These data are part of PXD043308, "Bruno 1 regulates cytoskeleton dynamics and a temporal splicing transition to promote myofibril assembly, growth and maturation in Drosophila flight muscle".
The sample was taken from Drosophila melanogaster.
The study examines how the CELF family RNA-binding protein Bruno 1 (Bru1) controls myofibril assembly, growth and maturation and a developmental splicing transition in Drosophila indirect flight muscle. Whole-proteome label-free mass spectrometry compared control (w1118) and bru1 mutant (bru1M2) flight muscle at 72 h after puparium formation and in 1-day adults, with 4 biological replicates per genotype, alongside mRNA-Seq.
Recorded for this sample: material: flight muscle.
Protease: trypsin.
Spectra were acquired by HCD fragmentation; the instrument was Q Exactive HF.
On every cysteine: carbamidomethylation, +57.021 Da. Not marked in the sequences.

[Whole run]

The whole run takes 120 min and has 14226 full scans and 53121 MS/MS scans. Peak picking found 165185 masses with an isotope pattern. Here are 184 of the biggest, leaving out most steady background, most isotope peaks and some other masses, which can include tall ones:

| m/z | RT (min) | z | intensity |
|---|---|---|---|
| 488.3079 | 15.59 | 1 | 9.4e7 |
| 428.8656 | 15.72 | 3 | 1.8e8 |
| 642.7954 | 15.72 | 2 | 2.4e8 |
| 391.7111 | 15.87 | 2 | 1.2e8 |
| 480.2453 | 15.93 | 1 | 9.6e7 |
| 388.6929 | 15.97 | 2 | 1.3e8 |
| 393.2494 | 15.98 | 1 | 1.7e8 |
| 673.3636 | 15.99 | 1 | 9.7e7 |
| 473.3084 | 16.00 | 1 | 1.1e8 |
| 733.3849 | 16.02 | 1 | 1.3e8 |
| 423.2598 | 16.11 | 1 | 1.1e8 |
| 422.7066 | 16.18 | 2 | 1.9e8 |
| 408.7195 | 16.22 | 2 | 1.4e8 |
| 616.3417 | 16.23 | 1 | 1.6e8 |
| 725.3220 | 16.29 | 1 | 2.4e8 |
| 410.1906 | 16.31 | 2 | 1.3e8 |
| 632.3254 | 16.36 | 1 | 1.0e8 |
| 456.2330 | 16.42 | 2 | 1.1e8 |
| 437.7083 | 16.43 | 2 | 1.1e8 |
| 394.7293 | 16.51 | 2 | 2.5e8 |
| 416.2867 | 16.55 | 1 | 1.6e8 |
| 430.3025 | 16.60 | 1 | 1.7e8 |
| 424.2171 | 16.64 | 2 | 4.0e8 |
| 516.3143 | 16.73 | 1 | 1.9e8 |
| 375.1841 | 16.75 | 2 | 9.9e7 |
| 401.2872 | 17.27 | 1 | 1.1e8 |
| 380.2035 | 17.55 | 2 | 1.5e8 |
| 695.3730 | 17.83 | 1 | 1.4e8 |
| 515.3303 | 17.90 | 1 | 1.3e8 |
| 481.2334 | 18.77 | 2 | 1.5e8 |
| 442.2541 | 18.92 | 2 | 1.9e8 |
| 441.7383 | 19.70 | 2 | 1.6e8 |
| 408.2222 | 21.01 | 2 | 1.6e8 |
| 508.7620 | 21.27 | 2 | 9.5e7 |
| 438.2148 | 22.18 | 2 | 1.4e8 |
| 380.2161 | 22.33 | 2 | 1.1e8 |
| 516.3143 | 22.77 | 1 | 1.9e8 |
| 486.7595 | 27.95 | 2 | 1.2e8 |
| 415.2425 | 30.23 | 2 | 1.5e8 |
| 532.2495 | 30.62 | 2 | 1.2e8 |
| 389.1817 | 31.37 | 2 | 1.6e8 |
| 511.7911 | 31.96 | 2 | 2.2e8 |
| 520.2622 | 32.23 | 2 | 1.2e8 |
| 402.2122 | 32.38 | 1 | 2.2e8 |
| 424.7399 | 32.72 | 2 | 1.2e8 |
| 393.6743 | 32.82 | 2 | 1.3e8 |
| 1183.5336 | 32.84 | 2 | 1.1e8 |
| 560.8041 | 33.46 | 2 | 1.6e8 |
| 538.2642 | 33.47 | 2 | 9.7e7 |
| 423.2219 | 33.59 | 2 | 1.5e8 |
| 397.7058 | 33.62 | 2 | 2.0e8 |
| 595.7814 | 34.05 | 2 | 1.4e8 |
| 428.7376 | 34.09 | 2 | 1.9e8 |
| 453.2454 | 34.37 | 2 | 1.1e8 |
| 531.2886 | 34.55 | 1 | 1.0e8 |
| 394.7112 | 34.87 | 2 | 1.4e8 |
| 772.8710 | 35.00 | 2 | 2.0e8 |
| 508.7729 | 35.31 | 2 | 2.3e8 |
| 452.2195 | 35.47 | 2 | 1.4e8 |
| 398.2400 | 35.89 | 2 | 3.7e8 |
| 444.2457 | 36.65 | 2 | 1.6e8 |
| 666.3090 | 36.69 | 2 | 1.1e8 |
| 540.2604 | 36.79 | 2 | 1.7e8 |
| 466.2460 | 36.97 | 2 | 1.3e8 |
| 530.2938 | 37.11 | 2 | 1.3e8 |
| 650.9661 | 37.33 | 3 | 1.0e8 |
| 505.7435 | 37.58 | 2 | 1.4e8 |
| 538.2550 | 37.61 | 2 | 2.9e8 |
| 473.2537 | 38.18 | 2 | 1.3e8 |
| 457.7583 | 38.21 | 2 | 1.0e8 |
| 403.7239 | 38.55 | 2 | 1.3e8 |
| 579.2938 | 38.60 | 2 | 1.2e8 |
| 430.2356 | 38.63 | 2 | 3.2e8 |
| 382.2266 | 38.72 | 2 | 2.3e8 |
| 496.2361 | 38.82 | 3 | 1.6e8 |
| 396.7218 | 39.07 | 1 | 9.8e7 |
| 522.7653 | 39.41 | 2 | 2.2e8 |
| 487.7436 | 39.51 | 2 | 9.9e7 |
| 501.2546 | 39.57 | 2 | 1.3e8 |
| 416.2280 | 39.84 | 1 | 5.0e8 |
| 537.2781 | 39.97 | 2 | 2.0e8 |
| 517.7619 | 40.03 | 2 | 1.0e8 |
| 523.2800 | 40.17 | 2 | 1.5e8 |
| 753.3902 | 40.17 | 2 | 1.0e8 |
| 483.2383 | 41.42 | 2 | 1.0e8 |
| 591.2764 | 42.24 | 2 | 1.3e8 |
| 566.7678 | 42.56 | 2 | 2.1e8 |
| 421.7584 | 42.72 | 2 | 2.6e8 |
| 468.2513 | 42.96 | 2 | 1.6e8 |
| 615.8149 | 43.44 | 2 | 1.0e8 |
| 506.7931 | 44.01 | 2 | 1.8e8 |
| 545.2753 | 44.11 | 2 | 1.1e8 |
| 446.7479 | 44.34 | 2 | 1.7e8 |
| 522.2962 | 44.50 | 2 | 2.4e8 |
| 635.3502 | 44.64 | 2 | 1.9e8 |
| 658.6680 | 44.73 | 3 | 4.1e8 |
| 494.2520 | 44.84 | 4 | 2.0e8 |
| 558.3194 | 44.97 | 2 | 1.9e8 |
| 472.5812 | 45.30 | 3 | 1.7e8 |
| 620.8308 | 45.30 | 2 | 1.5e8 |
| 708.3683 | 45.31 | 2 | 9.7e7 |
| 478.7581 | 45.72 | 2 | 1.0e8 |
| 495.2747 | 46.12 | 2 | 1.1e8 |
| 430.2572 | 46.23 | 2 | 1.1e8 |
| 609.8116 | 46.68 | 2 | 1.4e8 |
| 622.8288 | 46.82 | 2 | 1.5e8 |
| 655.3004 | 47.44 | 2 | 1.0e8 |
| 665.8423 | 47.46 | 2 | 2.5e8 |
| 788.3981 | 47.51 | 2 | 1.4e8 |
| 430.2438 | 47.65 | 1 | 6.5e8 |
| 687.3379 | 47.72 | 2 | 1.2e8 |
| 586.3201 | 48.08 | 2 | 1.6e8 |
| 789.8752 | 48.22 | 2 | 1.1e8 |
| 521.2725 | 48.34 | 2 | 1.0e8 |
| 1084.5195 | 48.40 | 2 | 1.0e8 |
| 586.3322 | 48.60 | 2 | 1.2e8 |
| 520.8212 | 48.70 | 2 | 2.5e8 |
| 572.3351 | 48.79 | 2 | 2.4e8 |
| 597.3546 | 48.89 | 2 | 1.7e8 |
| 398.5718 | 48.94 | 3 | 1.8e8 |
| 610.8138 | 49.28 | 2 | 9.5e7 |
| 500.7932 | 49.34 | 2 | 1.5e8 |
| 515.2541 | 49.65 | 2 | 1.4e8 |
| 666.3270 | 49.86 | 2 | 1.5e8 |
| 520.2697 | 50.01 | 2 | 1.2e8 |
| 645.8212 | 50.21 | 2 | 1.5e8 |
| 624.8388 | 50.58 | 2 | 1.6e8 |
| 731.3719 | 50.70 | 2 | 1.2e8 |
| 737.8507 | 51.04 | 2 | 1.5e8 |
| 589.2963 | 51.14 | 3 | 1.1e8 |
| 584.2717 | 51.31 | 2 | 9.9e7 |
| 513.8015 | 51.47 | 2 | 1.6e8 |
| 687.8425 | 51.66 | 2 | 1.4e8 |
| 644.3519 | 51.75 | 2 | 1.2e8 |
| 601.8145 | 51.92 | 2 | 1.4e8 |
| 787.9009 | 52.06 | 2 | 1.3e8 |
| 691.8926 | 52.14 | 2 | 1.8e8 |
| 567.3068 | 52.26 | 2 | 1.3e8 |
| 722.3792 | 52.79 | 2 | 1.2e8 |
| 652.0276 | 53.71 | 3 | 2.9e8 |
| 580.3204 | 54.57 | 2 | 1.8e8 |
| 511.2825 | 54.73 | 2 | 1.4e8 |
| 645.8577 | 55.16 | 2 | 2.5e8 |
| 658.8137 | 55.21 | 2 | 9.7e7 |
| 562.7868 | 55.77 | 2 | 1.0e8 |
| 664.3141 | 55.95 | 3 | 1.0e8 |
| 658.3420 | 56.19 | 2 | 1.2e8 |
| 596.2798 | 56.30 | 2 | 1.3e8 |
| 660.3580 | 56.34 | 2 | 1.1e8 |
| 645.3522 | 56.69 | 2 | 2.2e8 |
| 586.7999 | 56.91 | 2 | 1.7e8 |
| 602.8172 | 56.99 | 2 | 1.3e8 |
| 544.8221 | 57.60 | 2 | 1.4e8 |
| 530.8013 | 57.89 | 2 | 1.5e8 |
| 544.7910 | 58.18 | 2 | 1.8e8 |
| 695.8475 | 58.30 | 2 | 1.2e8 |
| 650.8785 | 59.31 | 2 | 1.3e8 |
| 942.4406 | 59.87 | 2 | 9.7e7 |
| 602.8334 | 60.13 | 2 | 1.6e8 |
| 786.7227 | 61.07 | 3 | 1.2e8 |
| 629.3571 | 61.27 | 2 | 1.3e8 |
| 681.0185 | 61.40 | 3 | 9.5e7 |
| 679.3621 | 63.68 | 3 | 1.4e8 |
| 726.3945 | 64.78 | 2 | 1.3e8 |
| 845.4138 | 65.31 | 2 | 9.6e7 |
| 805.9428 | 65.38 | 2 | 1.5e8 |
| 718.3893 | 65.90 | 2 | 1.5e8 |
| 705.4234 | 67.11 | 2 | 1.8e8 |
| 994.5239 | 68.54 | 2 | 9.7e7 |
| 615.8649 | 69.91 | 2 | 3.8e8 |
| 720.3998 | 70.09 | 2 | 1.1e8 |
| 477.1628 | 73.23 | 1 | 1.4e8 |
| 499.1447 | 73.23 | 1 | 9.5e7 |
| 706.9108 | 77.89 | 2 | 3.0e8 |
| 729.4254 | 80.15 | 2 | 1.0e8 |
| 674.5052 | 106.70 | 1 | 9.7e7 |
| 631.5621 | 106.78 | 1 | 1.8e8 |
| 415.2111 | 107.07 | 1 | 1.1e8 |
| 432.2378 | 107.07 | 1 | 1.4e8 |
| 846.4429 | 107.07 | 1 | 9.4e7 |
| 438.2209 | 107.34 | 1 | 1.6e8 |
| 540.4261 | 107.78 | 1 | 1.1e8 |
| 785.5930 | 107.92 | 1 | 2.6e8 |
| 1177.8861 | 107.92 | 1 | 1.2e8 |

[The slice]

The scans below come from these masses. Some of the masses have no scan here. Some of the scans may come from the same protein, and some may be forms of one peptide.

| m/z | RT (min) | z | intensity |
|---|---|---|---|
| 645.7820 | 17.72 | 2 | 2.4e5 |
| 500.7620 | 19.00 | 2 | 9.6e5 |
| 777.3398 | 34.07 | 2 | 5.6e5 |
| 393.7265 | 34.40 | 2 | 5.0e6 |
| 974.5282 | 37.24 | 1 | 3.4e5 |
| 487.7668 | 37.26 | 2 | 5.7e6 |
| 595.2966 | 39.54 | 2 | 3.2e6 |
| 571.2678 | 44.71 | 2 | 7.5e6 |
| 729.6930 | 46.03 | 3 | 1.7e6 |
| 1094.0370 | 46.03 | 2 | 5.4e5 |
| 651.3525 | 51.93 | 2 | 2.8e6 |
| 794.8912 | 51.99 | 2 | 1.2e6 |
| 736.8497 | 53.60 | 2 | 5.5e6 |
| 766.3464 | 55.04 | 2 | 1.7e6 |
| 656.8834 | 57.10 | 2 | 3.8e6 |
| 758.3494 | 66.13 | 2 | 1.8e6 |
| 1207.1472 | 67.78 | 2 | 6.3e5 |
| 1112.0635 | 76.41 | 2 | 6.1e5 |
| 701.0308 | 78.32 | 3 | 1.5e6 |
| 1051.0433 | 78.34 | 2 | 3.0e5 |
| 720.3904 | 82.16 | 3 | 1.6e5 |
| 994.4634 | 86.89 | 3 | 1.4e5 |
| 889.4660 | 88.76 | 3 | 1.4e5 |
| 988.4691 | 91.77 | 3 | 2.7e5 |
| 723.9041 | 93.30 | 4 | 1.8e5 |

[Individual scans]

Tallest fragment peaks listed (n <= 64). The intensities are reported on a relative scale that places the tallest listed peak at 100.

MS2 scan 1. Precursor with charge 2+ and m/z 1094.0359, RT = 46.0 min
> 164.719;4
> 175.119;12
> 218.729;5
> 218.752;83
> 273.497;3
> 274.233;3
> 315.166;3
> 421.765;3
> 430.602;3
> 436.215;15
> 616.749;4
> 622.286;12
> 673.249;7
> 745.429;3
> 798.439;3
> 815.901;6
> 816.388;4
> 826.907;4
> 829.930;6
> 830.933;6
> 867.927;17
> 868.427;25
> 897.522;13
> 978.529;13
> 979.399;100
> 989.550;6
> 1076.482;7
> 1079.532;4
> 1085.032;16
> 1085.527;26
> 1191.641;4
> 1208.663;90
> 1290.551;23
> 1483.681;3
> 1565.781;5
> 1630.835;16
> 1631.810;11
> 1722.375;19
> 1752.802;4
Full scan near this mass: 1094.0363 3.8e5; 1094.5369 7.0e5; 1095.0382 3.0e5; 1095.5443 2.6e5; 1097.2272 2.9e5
Proposed peptide: INSIELARPVDGNGEGESSSR, 90%
Ions assigned: 979.399 [y10], 1208.663 [b11], 1085.527 [p-NH3++], 868.427 [b17-NH3++ iso1], 1290.551 [y13], 867.927 [b17-NH3++], 1085.032 [p-H2O++], 436.215 [y4], 897.522 [b8], 175.119 [y1], 622.286 [y6], 815.901 [y16++], 1565.781 [b15], 1191.641 [b11-NH3], 315.166 [b3]

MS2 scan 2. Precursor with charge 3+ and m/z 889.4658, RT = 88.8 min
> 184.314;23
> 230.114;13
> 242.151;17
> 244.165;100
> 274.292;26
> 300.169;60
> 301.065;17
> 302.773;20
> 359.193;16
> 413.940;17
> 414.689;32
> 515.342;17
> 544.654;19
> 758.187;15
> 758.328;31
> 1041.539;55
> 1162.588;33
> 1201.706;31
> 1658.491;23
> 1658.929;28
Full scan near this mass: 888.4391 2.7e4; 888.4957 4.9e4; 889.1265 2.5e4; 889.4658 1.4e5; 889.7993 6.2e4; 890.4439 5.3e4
Proposed peptide: IWISNGGIAEIM(+15.99)TVFAQTEQVDPK isolated at M+3, 55% or another sequence or form, 45%
Ions assigned: 244.165 [y2], 300.169 [b2], 1041.539 [b10], 1162.588 [y10], 242.151 [int(GIA)], 359.193 [y3], 230.114 [int(QT)]

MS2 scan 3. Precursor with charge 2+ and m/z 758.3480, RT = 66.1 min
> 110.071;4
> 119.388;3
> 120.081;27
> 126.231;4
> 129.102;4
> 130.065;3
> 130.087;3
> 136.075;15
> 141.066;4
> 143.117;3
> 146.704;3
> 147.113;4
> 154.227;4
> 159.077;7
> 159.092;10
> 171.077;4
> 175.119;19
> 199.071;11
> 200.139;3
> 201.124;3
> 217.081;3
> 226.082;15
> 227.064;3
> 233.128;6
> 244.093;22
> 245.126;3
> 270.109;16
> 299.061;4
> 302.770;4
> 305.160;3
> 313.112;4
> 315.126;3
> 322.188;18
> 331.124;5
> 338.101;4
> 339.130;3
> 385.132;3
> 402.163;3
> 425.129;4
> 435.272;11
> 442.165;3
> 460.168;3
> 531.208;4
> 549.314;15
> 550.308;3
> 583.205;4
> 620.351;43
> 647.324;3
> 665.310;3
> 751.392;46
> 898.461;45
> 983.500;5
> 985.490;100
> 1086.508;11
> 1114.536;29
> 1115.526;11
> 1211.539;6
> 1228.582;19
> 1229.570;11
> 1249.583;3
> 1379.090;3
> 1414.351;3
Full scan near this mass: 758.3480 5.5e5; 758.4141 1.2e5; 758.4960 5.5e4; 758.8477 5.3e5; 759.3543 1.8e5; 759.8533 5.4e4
Proposed peptide: ASENESFMANIFR, 99%
Ions assigned: 985.490 [y8], 751.392 [y6], 898.461 [y7], 620.351 [y5], 1114.536 [y9], 120.081 [imm F], 244.093 [int(EN)], 1228.582 [y10], 175.119 [y1], 322.188 [y2], 270.109 [b3-H2O], 226.082 [int(EN-H2O)], 549.314 [y4], 199.071 [int(SE-H2O)], 435.272 [y3], 159.077 [b2], 331.124 [int(SEN)], 531.208 [b5], 313.112 [int(SEN-H2O)], 141.066 [b2-H2O], 217.081 [int(SE)], 460.168 [int(SENE)], 385.132 [b4-NH3], 305.160 [y2-NH3], 402.163 [b4]

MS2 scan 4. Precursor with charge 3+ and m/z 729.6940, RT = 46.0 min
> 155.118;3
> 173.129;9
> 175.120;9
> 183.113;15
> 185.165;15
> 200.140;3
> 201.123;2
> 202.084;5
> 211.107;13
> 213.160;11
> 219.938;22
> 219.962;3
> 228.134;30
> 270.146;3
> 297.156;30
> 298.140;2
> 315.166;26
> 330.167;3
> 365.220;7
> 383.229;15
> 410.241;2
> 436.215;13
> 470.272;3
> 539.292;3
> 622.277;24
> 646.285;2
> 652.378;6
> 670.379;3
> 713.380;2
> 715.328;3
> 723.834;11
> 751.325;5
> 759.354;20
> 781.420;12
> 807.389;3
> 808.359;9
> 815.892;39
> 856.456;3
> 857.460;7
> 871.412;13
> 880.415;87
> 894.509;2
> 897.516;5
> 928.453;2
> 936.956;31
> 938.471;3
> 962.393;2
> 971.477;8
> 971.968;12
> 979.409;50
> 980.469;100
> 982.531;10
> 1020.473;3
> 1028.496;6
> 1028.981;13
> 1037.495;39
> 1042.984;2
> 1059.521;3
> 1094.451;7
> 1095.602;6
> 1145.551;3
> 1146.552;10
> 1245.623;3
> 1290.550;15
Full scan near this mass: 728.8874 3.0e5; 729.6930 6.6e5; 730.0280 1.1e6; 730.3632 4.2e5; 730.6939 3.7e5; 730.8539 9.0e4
The same neutral mass as scan 1, in a different charge state and at about the same time. Recurring here: scan 1's b3, b8, y1, y4, y6, y10, y13 and y16++.
Proposed peptide: INSIELARPVDGNGEGESSSR, 99%
Ions assigned: 980.469 [y19++], 880.415 [y17++], 979.409 [y10], 1037.495 [y20++], 815.892 [y16++], 936.956 [y18++], 297.156 [b3-H2O], 228.134 [b2], 315.166 [b3], 622.277 [y6], 759.354 [y15++], 1290.550 [y13], 183.113 [int(SI-H2O)], 211.107 [b2-NH3], 436.215 [y4], 871.412 [y17-H2O++], 1028.981 [y20-NH3++], 971.968 [y19-NH3++], 723.834 [y14++], 173.129 [int(SI-CO)], 175.120 [y1], 971.477 [y19-H2O++], 1094.451 [y11], 1028.496 [y20-H2O++], 897.516 [b8], 751.325 [y7], 202.084 [int(NS)], 807.389 [y16-NH3++], 200.140 [a2], 670.379 [b6], 470.272 [int(ELAR)], 715.328 [y14-NH3++], 330.167 [int(SIE)], 928.453 [y18-NH3++], 298.140 [b3-NH3], 410.241 [b4-H2O], 201.123 [int(SI)], 962.393 [y10-NH3]

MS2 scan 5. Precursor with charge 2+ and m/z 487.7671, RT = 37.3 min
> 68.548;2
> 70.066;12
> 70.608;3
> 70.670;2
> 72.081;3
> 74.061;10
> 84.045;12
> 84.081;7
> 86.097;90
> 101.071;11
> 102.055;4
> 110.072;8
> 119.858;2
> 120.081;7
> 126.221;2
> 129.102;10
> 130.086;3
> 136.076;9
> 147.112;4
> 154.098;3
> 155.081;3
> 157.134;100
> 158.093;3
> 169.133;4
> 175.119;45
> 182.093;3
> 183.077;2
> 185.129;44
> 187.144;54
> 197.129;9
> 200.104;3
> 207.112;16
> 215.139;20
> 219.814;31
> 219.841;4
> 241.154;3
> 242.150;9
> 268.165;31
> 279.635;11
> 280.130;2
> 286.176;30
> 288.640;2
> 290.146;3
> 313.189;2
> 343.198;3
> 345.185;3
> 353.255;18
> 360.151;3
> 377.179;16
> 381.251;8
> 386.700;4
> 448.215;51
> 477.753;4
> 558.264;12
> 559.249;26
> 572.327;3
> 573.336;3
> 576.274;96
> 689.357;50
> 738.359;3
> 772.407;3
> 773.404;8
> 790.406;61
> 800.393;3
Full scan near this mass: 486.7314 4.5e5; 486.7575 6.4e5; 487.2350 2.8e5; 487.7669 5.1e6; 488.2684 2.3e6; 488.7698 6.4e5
Proposed peptide: ALTIQASDR, 99%
Ions assigned: 157.134 [a2], 576.274 [y5], 86.097 [imm L/I], 790.406 [y7], 187.144 [int(LT-CO)], 448.215 [y4], 689.357 [y6], 175.119 [y1], 185.129 [b2], 268.165 [b3-H2O], 286.176 [b3], 559.249 [y5-NH3], 215.139 [int(LT)], 377.179 [y3], 558.264 [y5-H2O], 84.045 [imm Q-NH3], 279.635 [y5-H2O++], 101.071 [imm Q], 74.061 [imm T], 242.150 [int(IQ)], 197.129 [int(LT-H2O)], 381.251 [b4-H2O], 386.700 [y7-H2O++], 343.198 [int(TIQ)], 345.185 [y6++], 290.146 [y2], 200.104 [int(QA)], 360.151 [y3-NH3], 158.093 [y1-NH3], 288.640 [y5++], 280.130 [y5-NH3++], 313.189 [int(IQA)]

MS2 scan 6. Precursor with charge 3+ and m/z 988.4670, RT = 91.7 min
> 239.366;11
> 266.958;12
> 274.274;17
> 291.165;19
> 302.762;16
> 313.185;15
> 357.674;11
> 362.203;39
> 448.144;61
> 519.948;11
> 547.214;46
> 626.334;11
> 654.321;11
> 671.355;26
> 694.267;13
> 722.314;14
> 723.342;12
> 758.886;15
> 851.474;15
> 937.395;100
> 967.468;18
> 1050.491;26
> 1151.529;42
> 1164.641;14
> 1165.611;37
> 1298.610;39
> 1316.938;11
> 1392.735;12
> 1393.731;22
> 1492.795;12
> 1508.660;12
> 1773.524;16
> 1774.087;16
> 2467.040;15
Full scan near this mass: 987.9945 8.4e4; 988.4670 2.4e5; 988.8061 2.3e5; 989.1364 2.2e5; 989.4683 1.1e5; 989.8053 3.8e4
Proposed peptide: LAQMNILQYATESMAFTISQNMDAGSK, 90%
Ions assigned: 937.395 [y9], 1151.529 [y11], 362.203 [y4], 1298.610 [y12], 1050.491 [y10], 671.355 [b6], 291.165 [y3], 313.185 [b3], 722.314 [y7], 654.321 [b6-NH3]

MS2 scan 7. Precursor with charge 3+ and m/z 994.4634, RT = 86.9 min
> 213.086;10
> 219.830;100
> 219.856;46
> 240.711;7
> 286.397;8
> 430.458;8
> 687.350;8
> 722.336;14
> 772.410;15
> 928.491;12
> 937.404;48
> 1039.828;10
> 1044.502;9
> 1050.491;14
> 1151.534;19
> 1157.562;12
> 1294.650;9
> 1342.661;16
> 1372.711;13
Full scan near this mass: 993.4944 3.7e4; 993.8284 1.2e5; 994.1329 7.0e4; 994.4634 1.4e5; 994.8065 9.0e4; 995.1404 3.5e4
Proposed peptide: LAQM(+15.99)NILQYATESMAFTISQNMDAGSK isolated at M+2, 50% or LAQM(+15.99)NILQ(+0.98)YATESMAFTISQNMDAGSK isolated at M+1, 10% or another sequence or form, 40%
A deamidated peptide is hard to tell from a heavier isotope of the unmodified one.
Ions assigned, taking the likeliest candidate: 937.404 [y9], 1151.534 [y11], 1050.491 [y10], 928.491 [b8], 687.350 [b6]

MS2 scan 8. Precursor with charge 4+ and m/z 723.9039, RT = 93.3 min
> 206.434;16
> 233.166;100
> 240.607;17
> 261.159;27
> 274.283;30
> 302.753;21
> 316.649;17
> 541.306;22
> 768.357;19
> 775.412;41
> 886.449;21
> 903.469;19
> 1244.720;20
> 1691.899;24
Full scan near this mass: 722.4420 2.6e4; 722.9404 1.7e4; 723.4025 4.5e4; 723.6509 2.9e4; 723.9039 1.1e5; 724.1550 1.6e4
Proposed peptide: IFEGTNDILRLFIALTGIQYAGSHLK isolated at M+2, 60% or another sequence or form, 40%
Ions assigned: 233.166 [a2], 775.412 [y7], 261.159 [b2], 541.306 [y5], 886.449 [y8-NH3], 903.469 [y8]

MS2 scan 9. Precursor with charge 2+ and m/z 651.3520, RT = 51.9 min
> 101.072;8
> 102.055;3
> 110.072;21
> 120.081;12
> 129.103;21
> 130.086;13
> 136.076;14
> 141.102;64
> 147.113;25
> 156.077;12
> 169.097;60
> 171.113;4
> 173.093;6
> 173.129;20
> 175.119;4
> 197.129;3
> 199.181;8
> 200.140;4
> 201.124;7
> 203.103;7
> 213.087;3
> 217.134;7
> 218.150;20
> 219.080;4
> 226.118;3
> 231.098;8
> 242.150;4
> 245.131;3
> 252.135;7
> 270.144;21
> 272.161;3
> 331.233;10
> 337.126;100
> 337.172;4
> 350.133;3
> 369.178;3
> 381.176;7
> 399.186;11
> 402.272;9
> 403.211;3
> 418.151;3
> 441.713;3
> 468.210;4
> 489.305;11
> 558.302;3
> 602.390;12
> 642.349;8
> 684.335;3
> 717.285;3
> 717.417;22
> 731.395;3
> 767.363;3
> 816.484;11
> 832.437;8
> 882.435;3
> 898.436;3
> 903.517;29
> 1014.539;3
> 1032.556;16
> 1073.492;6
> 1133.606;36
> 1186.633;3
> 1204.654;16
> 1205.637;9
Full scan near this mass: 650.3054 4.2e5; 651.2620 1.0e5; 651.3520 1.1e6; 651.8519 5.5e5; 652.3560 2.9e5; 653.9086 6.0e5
Proposed peptide: PATESVDLSAIAK, 99%
Ions assigned: 141.102 [a2], 169.097 [b2], 1133.606 [y11], 903.517 [y9], 147.113 [y1], 717.417 [y7], 129.103 [y1-H2O], 270.144 [b3], 218.150 [y2], 1032.556 [y10], 1204.654 [y12], 130.086 [y1-NH3], 602.390 [y6], 816.484 [y8], 489.305 [y5], 399.186 [b4], 331.233 [y3], 402.272 [y4], 231.098 [int(TE)], 642.349 [p-H2O++], 381.176 [b4-H2O], 252.135 [b3-H2O], 201.124 [y2-NH3], 203.103 [int(TE-CO)], 173.093 [int(AT)], 468.210 [b5-H2O], 242.150 [a3], 200.140 [y2-H2O], 213.087 [int(TE-H2O)], 1014.539 [y10-H2O], 1186.633 [y12-H2O], 102.055 [imm E], 272.161 [int(LSA)], 558.302 [y11-H2O++]

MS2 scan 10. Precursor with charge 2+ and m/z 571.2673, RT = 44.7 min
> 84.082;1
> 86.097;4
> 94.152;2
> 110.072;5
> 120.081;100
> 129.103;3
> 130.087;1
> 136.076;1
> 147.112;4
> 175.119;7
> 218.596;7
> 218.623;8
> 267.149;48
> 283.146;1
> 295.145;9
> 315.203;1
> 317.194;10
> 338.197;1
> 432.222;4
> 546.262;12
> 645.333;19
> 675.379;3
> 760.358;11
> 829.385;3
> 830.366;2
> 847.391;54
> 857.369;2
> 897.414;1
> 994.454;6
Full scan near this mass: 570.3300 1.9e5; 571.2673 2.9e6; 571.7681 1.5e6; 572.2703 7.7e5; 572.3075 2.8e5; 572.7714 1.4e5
Proposed peptide: FFSDVNDAAR, 99%
Ions assigned: 120.081 [imm F], 847.391 [y8], 267.149 [a2], 645.333 [y6], 546.262 [y5], 760.358 [y7], 317.194 [y3], 295.145 [b2], 175.119 [y1], 994.454 [y9], 432.222 [y4], 829.385 [y8-H2O], 830.366 [y8-NH3]

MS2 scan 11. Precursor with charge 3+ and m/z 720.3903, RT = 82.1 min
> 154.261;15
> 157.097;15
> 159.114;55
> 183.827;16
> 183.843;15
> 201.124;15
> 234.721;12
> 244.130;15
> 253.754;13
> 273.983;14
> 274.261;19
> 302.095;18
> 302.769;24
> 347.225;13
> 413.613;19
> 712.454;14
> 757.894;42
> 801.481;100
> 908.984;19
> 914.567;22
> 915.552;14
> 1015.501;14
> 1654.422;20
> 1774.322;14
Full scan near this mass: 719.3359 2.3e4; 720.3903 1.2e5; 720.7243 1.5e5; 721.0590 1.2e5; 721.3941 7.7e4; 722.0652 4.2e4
Proposed peptide: GVSVDDALFGFHLPPFITVK, 90%
Ions assigned: 801.481 [y7], 914.567 [y8], 908.984 [y16++], 302.095 [int(DDA)], 244.130 [b3], 157.097 [b2], 347.225 [y3]

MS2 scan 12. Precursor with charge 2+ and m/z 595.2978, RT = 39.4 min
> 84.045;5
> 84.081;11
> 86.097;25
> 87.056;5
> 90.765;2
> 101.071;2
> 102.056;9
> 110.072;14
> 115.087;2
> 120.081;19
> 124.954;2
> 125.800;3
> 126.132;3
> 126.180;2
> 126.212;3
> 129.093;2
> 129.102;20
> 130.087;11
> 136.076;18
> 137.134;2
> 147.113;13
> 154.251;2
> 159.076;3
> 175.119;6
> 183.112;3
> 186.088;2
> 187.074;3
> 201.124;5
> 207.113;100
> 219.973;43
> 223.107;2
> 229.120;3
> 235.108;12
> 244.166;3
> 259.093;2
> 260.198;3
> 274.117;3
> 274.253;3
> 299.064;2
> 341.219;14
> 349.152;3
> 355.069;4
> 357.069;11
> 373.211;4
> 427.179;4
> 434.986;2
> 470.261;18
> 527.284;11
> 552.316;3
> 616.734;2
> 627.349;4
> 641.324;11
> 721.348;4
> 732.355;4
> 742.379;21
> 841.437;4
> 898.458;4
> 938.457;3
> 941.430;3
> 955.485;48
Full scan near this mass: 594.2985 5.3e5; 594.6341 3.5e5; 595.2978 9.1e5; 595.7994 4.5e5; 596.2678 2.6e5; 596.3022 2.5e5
Proposed peptide: SFGGVTNGPPEK, 99%
Ions assigned: 207.113 [a2], 955.485 [y10], 742.379 [y7], 129.102 [y1-H2O], 120.081 [imm F], 470.261 [y4], 147.113 [y1], 235.108 [b2], 527.284 [y5], 130.087 [y1-NH3], 84.081 [imm K-NH3], 641.324 [y6], 102.056 [imm E], 84.045 [imm E-H2O], 201.124 [int(VT)], 87.056 [imm N], 841.437 [y8], 898.458 [y9], 373.211 [y3], 349.152 [b4], 274.117 [b3-H2O], 183.112 [int(VT-H2O)], 938.457 [y10-NH3]

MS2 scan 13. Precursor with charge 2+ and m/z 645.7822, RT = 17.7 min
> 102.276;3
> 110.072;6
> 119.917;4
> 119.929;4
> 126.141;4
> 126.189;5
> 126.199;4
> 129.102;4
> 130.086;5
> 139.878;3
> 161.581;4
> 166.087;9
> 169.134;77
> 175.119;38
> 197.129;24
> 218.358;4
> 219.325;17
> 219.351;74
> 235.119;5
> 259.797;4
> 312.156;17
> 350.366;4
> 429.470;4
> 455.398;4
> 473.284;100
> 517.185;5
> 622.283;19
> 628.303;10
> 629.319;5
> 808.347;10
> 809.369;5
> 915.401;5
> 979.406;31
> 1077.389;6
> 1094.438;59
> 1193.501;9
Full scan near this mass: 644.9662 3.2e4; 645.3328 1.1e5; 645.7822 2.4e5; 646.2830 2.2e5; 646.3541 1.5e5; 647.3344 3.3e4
Relative to scan 1, the neutral mass is about 896.51 Da lighter. The peaks in common include scan 1's y1, y6 and y10. Shifted by that mass: scan 1's b11 to 312.156 (b3 here).
Proposed peptide: PVDGNGEGESSSR, 99%
Ions assigned: 169.134 [a2], 1094.438 [y11], 175.119 [y1], 979.406 [y10], 197.129 [b2], 622.283 [y6], 312.156 [b3], 808.347 [y8], 1193.501 [y12]

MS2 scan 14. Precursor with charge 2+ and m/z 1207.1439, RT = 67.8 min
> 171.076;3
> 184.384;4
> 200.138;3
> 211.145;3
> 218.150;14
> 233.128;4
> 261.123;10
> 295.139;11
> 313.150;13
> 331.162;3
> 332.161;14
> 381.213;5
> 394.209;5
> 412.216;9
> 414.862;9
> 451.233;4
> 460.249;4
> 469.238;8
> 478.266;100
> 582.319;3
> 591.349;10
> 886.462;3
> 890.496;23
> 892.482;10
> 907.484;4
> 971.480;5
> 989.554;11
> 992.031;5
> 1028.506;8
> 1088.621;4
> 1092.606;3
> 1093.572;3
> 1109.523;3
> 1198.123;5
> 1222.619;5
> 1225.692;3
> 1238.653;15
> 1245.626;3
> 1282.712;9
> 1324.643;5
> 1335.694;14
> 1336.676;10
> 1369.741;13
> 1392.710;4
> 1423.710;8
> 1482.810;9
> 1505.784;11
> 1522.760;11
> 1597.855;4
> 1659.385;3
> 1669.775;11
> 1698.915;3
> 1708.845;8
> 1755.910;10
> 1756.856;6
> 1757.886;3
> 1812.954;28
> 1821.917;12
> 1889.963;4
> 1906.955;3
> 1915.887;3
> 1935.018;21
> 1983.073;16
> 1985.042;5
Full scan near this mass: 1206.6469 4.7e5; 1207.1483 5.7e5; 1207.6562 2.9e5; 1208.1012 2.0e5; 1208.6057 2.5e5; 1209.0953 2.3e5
Proposed peptide: AASTVGLGGTDLSGHVVGELLPYAK isolated at M+1, 99%
Ions assigned: 478.266 [y4], 1812.954 [y18], 890.496 [y8], 1935.018 [b21], 1983.073 [y20], 218.150 [y2], 332.161 [int(PYA)], 1369.741 [y13], 313.150 [b4-H2O], 1821.917 [b20], 989.554 [y9], 1522.760 [b17], 591.349 [y5], 261.123 [int(PY)], 1755.910 [y17], 1282.712 [y12], 412.216 [b5-H2O], 1482.810 [y14], 1423.710 [b16], 1708.845 [b19], 469.238 [b6-H2O], 381.213 [y3], 1324.643 [b15], 992.031 [y20++], 1198.123 [p-NH3++], 1597.855 [y15], 233.128 [int(PY-CO)], 1088.621 [y10], 1698.915 [y16], 200.138 [y2-H2O], 211.145 [int(LP)], 582.319 [b7-H2O], 1225.692 [y11], 331.162 [b4]

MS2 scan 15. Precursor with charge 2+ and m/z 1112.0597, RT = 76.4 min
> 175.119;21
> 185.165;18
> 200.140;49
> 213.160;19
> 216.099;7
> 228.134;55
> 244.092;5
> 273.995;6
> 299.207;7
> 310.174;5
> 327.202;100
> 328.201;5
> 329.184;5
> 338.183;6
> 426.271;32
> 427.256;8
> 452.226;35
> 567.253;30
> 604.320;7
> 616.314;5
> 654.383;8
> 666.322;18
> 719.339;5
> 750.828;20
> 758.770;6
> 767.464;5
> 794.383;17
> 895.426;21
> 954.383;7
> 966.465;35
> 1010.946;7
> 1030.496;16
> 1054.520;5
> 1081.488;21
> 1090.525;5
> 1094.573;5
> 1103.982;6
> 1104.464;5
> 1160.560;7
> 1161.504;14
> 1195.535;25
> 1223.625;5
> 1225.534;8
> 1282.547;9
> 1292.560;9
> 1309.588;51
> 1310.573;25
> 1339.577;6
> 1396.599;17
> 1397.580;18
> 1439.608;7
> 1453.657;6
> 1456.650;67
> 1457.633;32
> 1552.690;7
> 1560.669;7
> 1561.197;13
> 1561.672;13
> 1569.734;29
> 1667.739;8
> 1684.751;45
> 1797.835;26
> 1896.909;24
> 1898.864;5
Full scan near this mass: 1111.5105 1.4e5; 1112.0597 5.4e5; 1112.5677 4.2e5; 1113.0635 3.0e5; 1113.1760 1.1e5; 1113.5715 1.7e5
Proposed peptide: NLVVLDLFNNDATQVDNYR, 99%
Ions assigned: 327.202 [b3], 1456.650 [y12], 228.134 [b2], 1309.588 [y11], 200.140 [a2], 1684.751 [y14], 452.226 [y3], 966.465 [y8], 426.271 [b4], 567.253 [y4], 1569.734 [y13], 1797.835 [y15], 1195.535 [y10], 1896.909 [y16], 895.426 [y7], 1081.488 [y9], 175.119 [y1], 213.160 [int(LV)], 666.322 [y5], 185.165 [int(LV-CO)], 794.383 [y6], 1292.560 [y11-NH3], 654.383 [b6], 1667.739 [y14-NH3], 427.256 [int(VVLD)], 1552.690 [y13-NH3], 299.207 [a3], 1439.608 [y12-NH3], 338.183 [y2], 310.174 [b3-NH3], 767.464 [b7], 329.184 [int(TQV)]

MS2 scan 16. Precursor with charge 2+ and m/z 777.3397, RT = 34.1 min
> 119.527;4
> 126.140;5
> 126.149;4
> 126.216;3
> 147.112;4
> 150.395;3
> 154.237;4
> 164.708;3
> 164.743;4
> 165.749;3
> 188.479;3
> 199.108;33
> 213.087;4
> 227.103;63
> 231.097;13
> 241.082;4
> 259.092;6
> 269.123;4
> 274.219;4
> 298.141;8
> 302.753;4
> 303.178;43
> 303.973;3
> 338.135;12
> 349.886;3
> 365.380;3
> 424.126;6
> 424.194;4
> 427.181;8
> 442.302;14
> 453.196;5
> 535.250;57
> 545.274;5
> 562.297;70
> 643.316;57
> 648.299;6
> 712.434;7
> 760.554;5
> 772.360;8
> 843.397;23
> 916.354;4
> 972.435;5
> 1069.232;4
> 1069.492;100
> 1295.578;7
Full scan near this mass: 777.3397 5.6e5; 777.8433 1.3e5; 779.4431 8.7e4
Proposed peptide: EEPEPEAEPQDQR, 99%
Ions assigned: 1069.492 [y9], 227.103 [int(EP)], 643.316 [y5], 535.250 [y9++], 303.178 [y2], 199.108 [int(EP-CO)], 843.397 [y7], 231.097 [a2], 338.135 [b3-H2O], 298.141 [int(PEA)], 427.181 [int(EPEA)], 772.360 [y6], 1295.578 [y11], 259.092 [b2], 648.299 [y11++], 972.435 [y8], 453.196 [int(EPEP)], 241.082 [b2-H2O]

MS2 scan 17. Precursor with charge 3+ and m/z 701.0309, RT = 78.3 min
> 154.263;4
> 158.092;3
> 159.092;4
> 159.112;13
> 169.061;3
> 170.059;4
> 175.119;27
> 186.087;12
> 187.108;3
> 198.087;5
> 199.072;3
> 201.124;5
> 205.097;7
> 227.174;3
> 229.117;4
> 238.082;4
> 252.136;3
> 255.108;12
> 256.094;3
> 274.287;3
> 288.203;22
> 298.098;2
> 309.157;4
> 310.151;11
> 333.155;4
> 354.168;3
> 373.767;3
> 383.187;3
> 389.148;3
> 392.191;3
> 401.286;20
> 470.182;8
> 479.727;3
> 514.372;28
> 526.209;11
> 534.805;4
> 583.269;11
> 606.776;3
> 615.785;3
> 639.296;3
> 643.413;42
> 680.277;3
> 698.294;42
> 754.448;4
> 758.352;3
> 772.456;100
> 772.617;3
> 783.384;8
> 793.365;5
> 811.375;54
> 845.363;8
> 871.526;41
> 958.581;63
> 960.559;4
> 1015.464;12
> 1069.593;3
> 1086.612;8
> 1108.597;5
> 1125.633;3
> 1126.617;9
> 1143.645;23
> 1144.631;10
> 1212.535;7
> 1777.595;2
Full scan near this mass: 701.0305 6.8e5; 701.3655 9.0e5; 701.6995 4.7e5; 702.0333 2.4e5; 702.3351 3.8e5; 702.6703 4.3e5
Proposed peptide: TAHCIDLFGQSVEELLLR, 99%
Ions assigned: 772.456 [y6], 811.375 [b7], 643.413 [y5], 698.294 [b6], 871.526 [y7], 514.372 [y4], 175.119 [y1], 1143.645 [y10], 288.203 [y2], 401.286 [y3], 159.112 [int(SV-CO)], 186.087 [int(GQ)], 1015.464 [b9], 583.269 [b5], 526.209 [int(HCID)], 310.151 [b3], 1126.617 [y10-NH3], 1086.612 [y9], 470.182 [b4], 783.384 [a7], 205.097 [int(FG)], 1212.535 [b11-H2O], 201.124 [int(ID-CO)], 793.365 [b7-H2O], 754.448 [y6-H2O], 534.805 [y9-H2O++], 229.117 [int(ID)], 333.155 [int(FGQ)], 1125.633 [y10-H2O], 1069.593 [y9-NH3], 680.277 [b6-H2O], 479.727 [b8++], 227.174 [int(LL)], 615.785 [b11++], 187.108 [int(SV)], 606.776 [b11-H2O++], 389.148 [int(CID)], 158.092 [y1-NH3], 298.098 [int(HC)]

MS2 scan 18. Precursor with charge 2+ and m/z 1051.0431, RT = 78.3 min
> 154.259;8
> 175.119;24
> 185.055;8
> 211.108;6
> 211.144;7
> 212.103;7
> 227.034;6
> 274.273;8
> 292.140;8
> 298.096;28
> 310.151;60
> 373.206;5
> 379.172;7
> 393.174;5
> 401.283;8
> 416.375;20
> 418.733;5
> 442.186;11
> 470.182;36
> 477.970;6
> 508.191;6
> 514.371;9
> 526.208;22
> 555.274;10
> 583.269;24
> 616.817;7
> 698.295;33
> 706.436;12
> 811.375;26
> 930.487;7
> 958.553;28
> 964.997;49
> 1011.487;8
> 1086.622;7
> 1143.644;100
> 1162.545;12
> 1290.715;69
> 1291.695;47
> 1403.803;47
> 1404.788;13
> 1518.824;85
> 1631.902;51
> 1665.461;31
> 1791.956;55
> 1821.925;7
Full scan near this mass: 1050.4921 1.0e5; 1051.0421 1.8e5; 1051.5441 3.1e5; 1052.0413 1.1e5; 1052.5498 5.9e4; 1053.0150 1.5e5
Same neutral mass as scan 17, in a different charge state and at about the same time. Shared peaks include scan 17's b5, b6, b7, y1, y3, y4, y9 and y10.
Proposed peptide: TAHCIDLFGQSVEELLLR, 99%
Ions assigned: 1143.644 [y10], 1518.824 [y13], 1290.715 [y11], 310.151 [b3], 1791.956 [y15], 1631.902 [y14], 964.997 [y16++], 1403.803 [y12], 470.182 [b4], 698.295 [b6], 958.553 [y8], 298.096 [int(HC)], 811.375 [b7], 583.269 [b5], 175.119 [y1], 526.208 [int(HCID)], 442.186 [a4], 555.274 [a5], 514.371 [y4], 292.140 [b3-H2O], 401.283 [y3], 1086.622 [y9]

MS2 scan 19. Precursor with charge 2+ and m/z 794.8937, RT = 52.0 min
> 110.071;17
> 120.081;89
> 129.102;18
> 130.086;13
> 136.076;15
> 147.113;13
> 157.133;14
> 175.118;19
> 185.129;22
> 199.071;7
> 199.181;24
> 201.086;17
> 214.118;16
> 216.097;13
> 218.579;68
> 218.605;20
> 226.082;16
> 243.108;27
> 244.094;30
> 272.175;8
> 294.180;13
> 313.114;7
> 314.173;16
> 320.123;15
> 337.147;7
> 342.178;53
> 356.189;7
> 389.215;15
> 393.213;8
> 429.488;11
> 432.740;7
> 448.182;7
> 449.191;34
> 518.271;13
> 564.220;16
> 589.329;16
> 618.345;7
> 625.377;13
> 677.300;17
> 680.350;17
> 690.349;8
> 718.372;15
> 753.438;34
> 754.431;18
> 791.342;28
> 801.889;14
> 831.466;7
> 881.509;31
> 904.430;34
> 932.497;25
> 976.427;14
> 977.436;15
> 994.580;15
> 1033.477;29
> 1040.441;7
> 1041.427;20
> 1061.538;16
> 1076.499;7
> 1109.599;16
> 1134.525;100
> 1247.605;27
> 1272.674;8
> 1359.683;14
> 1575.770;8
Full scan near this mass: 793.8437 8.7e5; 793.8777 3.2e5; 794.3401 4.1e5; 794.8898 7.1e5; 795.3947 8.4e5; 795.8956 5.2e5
Proposed peptide: VNQITELNLDNCR, 99%
Ions assigned: 1134.525 [y9], 342.178 [b3], 904.430 [y7], 449.191 [y3], 1033.477 [y8], 791.342 [y6], 1247.605 [y10], 175.118 [y1], 677.300 [y5], 214.118 [b2], 564.220 [y4]

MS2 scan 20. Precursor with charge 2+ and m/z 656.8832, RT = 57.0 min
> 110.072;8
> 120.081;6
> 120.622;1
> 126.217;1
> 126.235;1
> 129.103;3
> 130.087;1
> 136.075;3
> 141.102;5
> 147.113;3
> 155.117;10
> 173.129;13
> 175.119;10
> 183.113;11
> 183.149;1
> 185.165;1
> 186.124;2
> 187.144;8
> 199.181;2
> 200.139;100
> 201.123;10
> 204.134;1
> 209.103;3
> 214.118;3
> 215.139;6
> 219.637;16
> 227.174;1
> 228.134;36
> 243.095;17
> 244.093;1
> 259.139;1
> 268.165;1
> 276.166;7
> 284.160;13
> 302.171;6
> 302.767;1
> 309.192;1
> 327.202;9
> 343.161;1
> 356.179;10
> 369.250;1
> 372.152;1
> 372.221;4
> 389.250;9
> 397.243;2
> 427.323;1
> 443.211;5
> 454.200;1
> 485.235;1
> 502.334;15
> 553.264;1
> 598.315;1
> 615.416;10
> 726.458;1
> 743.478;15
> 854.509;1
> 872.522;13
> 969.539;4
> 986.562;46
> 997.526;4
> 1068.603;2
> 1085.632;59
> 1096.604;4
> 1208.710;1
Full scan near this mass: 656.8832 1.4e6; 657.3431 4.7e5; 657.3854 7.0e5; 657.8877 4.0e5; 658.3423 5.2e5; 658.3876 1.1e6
Proposed peptide: NIVNEQILLTR, 99%
Ions assigned: 200.139 [a2], 1085.632 [y9], 986.562 [y8], 228.134 [b2], 743.478 [y6], 502.334 [y4], 872.522 [y7], 175.119 [y1], 615.416 [y5], 327.202 [b3], 389.250 [y3], 187.144 [int(LT-CO)], 276.166 [y2], 215.139 [int(LT)], 969.539 [y8-NH3], 372.221 [y3-NH3], 214.118 [int(VN)], 1068.603 [y9-NH3], 199.181 [int(IL-CO)], 186.124 [int(VN-CO)], 309.192 [b3-H2O], 485.235 [int(NEQI)], 244.093 [int(NE)], 372.152 [int(NEQ)], 553.264 [b5-NH3], 854.509 [y7-H2O], 227.174 [int(IL)], 343.161 [int(VNE)], 726.458 [y6-NH3], 259.139 [y2-NH3]

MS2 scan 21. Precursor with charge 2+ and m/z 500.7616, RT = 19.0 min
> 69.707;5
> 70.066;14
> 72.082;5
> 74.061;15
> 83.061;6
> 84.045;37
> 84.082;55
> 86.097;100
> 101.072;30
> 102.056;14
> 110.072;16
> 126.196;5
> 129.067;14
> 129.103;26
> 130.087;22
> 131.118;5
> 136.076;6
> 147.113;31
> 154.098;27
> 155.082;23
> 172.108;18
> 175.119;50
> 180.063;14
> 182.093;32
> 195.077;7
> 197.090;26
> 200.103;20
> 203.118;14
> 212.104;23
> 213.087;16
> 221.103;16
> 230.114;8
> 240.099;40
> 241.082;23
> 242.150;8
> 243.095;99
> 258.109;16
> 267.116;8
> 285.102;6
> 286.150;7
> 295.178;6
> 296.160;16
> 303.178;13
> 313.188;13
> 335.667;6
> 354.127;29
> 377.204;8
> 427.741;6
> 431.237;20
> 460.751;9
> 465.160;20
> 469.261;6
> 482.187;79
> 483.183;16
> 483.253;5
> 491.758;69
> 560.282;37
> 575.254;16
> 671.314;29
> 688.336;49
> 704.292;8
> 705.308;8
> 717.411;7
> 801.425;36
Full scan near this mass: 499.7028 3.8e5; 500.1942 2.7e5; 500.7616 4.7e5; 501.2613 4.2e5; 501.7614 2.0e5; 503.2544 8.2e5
Proposed peptide: QALQEQQR, 99%
Ions assigned: 86.097 [imm L/I], 491.758 [p-H2O++], 175.119 [y1], 688.336 [y5], 84.045 [imm E-H2O], 560.282 [y4], 801.425 [y6], 182.093 [b2-H2O], 101.072 [a1], 671.314 [y5-NH3], 200.103 [b2], 431.237 [y3], 172.108 [a2], 296.160 [b3-NH3], 102.056 [imm E], 303.178 [y2], 313.188 [b3], 286.150 [y2-NH3], 335.667 [y5-H2O++], 295.178 [b3-H2O]

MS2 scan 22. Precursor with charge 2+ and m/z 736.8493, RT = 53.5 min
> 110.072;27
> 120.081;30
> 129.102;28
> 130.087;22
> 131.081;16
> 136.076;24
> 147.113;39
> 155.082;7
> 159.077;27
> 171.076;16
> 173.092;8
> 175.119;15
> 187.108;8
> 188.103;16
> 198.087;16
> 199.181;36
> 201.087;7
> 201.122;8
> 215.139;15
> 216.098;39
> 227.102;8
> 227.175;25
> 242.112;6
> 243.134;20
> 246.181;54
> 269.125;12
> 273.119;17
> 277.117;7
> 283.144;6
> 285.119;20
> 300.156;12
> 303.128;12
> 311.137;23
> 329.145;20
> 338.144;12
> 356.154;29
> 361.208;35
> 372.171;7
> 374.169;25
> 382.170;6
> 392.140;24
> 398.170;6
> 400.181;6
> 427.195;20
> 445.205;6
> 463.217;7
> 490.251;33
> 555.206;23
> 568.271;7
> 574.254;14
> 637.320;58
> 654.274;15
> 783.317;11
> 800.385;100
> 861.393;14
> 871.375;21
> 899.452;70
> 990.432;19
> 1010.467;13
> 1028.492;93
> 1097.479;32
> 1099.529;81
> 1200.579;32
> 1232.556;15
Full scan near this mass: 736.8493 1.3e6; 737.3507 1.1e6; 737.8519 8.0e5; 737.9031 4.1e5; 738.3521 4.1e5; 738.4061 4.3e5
Proposed peptide: ASNTAEVYFEDVK, 99%
Ions assigned: 800.385 [y6], 1028.492 [y8], 1099.529 [y9], 899.452 [y7], 637.320 [y5], 246.181 [y2], 216.098 [int(NT)], 147.113 [y1], 361.208 [y3], 490.251 [y4], 1200.579 [y10], 120.081 [imm F], 356.154 [b4-H2O], 129.102 [y1-H2O], 159.077 [b2], 374.169 [b4], 136.076 [imm Y], 555.206 [int(YFED)], 311.137 [int(YF)], 130.087 [y1-NH3], 427.195 [b5-H2O], 285.119 [int(SNT-H2O)], 273.119 [b3], 131.081 [a2], 188.103 [int(NT-CO)], 198.087 [int(NT-H2O)], 303.128 [int(SNT)], 300.156 [int(AEV)], 173.092 [int(TA)], 155.082 [int(TA-H2O)], 277.117 [int(FE)], 201.087 [int(AE)], 463.217 [int(AEVY)], 445.205 [b5], 283.144 [int(YF-CO)]

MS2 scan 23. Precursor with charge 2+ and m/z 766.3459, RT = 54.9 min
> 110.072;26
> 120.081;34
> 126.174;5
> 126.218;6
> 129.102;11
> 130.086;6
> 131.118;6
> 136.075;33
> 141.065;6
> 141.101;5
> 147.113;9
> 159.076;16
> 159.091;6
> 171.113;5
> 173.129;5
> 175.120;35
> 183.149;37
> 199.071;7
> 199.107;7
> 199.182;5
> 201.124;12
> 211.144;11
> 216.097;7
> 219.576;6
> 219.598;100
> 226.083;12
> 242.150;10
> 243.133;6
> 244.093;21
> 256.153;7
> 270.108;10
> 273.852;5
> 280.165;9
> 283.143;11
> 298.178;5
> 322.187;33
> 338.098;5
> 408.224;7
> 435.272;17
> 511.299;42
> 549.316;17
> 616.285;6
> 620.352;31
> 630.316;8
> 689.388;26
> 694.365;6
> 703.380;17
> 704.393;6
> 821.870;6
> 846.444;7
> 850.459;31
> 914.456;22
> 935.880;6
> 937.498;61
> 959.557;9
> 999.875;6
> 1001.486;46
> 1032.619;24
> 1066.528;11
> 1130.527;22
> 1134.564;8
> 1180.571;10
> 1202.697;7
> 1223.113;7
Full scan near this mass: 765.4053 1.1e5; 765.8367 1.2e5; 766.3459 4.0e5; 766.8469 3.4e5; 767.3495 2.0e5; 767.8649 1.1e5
Against scan 3, this peptide measures about 16.00 Da heavier. The peaks in common include that scan's b2, y1, y2, y3, y4 and y5. Moved by the same mass: scan 3's y7 to 914.456, y8 to 1001.486, y9 to 1130.527.
Proposed peptide: ASENESFM(+15.99)ANIFR, 99%
Ions assigned: 1001.486 [y8], 175.120 [y1], 120.081 [imm F], 322.187 [y2], 850.459 [y7-CH4SO], 620.352 [y5], 914.456 [y7], 1130.527 [y9], 549.316 [y4], 435.272 [y3], 159.076 [b2], 1066.528 [y9-CH4SO], 1180.571 [y10-CH4SO], 270.108 [b3-H2O], 141.065 [b2-H2O]

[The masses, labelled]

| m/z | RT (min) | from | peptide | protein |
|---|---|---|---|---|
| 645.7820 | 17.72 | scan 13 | PVDGNGEGESSSR | mRpL21 |
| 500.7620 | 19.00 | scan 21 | QALQEQQR | TP53INP |
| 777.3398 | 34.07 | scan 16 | EEPEPEAEPQDQR | TP53INP |
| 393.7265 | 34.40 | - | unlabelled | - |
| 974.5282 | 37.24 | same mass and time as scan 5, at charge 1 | ALTIQASDR | Very long-chain specific acyl-CoA dehydrogenase, mitochondrial (C9QPI7) |
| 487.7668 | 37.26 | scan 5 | ALTIQASDR | Very long-chain specific acyl-CoA dehydrogenase, mitochondrial (C9QPI7) |
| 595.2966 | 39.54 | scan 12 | SFGGVTNGPPEK | Very long-chain specific acyl-CoA dehydrogenase, mitochondrial (C9QPI7) |
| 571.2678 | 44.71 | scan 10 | FFSDVNDAAR | Very long-chain specific acyl-CoA dehydrogenase, mitochondrial (C9QPI7) |
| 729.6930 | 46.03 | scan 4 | INSIELARPVDGNGEGESSSR | mRpL21 |
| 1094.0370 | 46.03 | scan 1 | INSIELARPVDGNGEGESSSR | mRpL21 |
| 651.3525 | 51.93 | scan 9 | PATESVDLSAIAK | mRpL21 |
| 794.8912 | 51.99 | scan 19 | VNQITELNLDNCR | Anp32a |
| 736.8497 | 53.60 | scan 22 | ASNTAEVYFEDVK | Very long-chain specific acyl-CoA dehydrogenase, mitochondrial (C9QPI7) |
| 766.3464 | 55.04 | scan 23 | ASENESFM(+15.99)ANIFR | Very long-chain specific acyl-CoA dehydrogenase, mitochondrial (C9QPI7) |
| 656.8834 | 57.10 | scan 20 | NIVNEQILLTR | Very long-chain specific acyl-CoA dehydrogenase, mitochondrial (C9QPI7) |
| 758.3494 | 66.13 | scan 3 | ASENESFMANIFR | Very long-chain specific acyl-CoA dehydrogenase, mitochondrial (C9QPI7) |
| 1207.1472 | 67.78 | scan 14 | AASTVGLGGTDLSGHVVGELLPYAK isolated at M+1 | Very long-chain specific acyl-CoA dehydrogenase, mitochondrial (C9QPI7) |
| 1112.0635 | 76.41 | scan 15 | NLVVLDLFNNDATQVDNYR | Anp32a |
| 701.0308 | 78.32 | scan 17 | TAHCIDLFGQSVEELLLR | Very long-chain specific acyl-CoA dehydrogenase, mitochondrial (C9QPI7) |
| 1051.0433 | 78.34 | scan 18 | TAHCIDLFGQSVEELLLR | Very long-chain specific acyl-CoA dehydrogenase, mitochondrial (C9QPI7) |
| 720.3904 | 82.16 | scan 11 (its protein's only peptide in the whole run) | GVSVDDALFGFHLPPFITVK | Adenosine 5'-monophosphoramidase HINT3 (Q6IIA4) (rests on one peptide) |
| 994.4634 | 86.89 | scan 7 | LAQM(+15.99)NILQYATESMAFTISQNMDAGSK isolated at M+2 (only a guess) | Very long-chain specific acyl-CoA dehydrogenase, mitochondrial (C9QPI7), if the peptide is right |
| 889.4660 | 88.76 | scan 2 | IWISNGGIAEIM(+15.99)TVFAQTEQVDPK isolated at M+3 (uncertain) | Very long-chain specific acyl-CoA dehydrogenase, mitochondrial (C9QPI7), if the peptide is right |
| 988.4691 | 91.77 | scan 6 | LAQMNILQYATESMAFTISQNMDAGSK | Very long-chain specific acyl-CoA dehydrogenase, mitochondrial (C9QPI7) |
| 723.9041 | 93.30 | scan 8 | IFEGTNDILRLFIALTGIQYAGSHLK isolated at M+2 (uncertain) | Very long-chain specific acyl-CoA dehydrogenase, mitochondrial (C9QPI7), if the peptide is right |

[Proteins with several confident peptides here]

- Scans 1, 4, 9 and 13: 3 peptides of Large ribosomal subunit protein bL21m (mRpL21, Q9VVX4). These scans cover residues 41-53 and 178-198 of its 201 residues.
- Scans 3, 5, 6, 10, 12, 14, 17, 18, 20, 22 and 23: 9 peptides of Very long-chain specific acyl-CoA dehydrogenase, mitochondrial (CG7461-RB, C9QPI7). These scans cover residues 57-69, 102-111, 277-288, 294-306, 373-399, 499-523, 525-542, 546-556 and 594-602 of its 644 residues. Scans 2, 7 and 8 may belong here too.
- Scans 15 and 19: 2 peptides of Acidic leucine-rich nuclear phosphoprotein 32 family member A (Anp32a, Q9V895). These scans cover residues 14-26 and 109-127 of its 261 residues.
- Scans 16 and 21: 2 peptides of Diabetes and obesity regulated, isoform G (TP53INP, M9NFM7). These scans cover residues 318-338 of its 417 residues.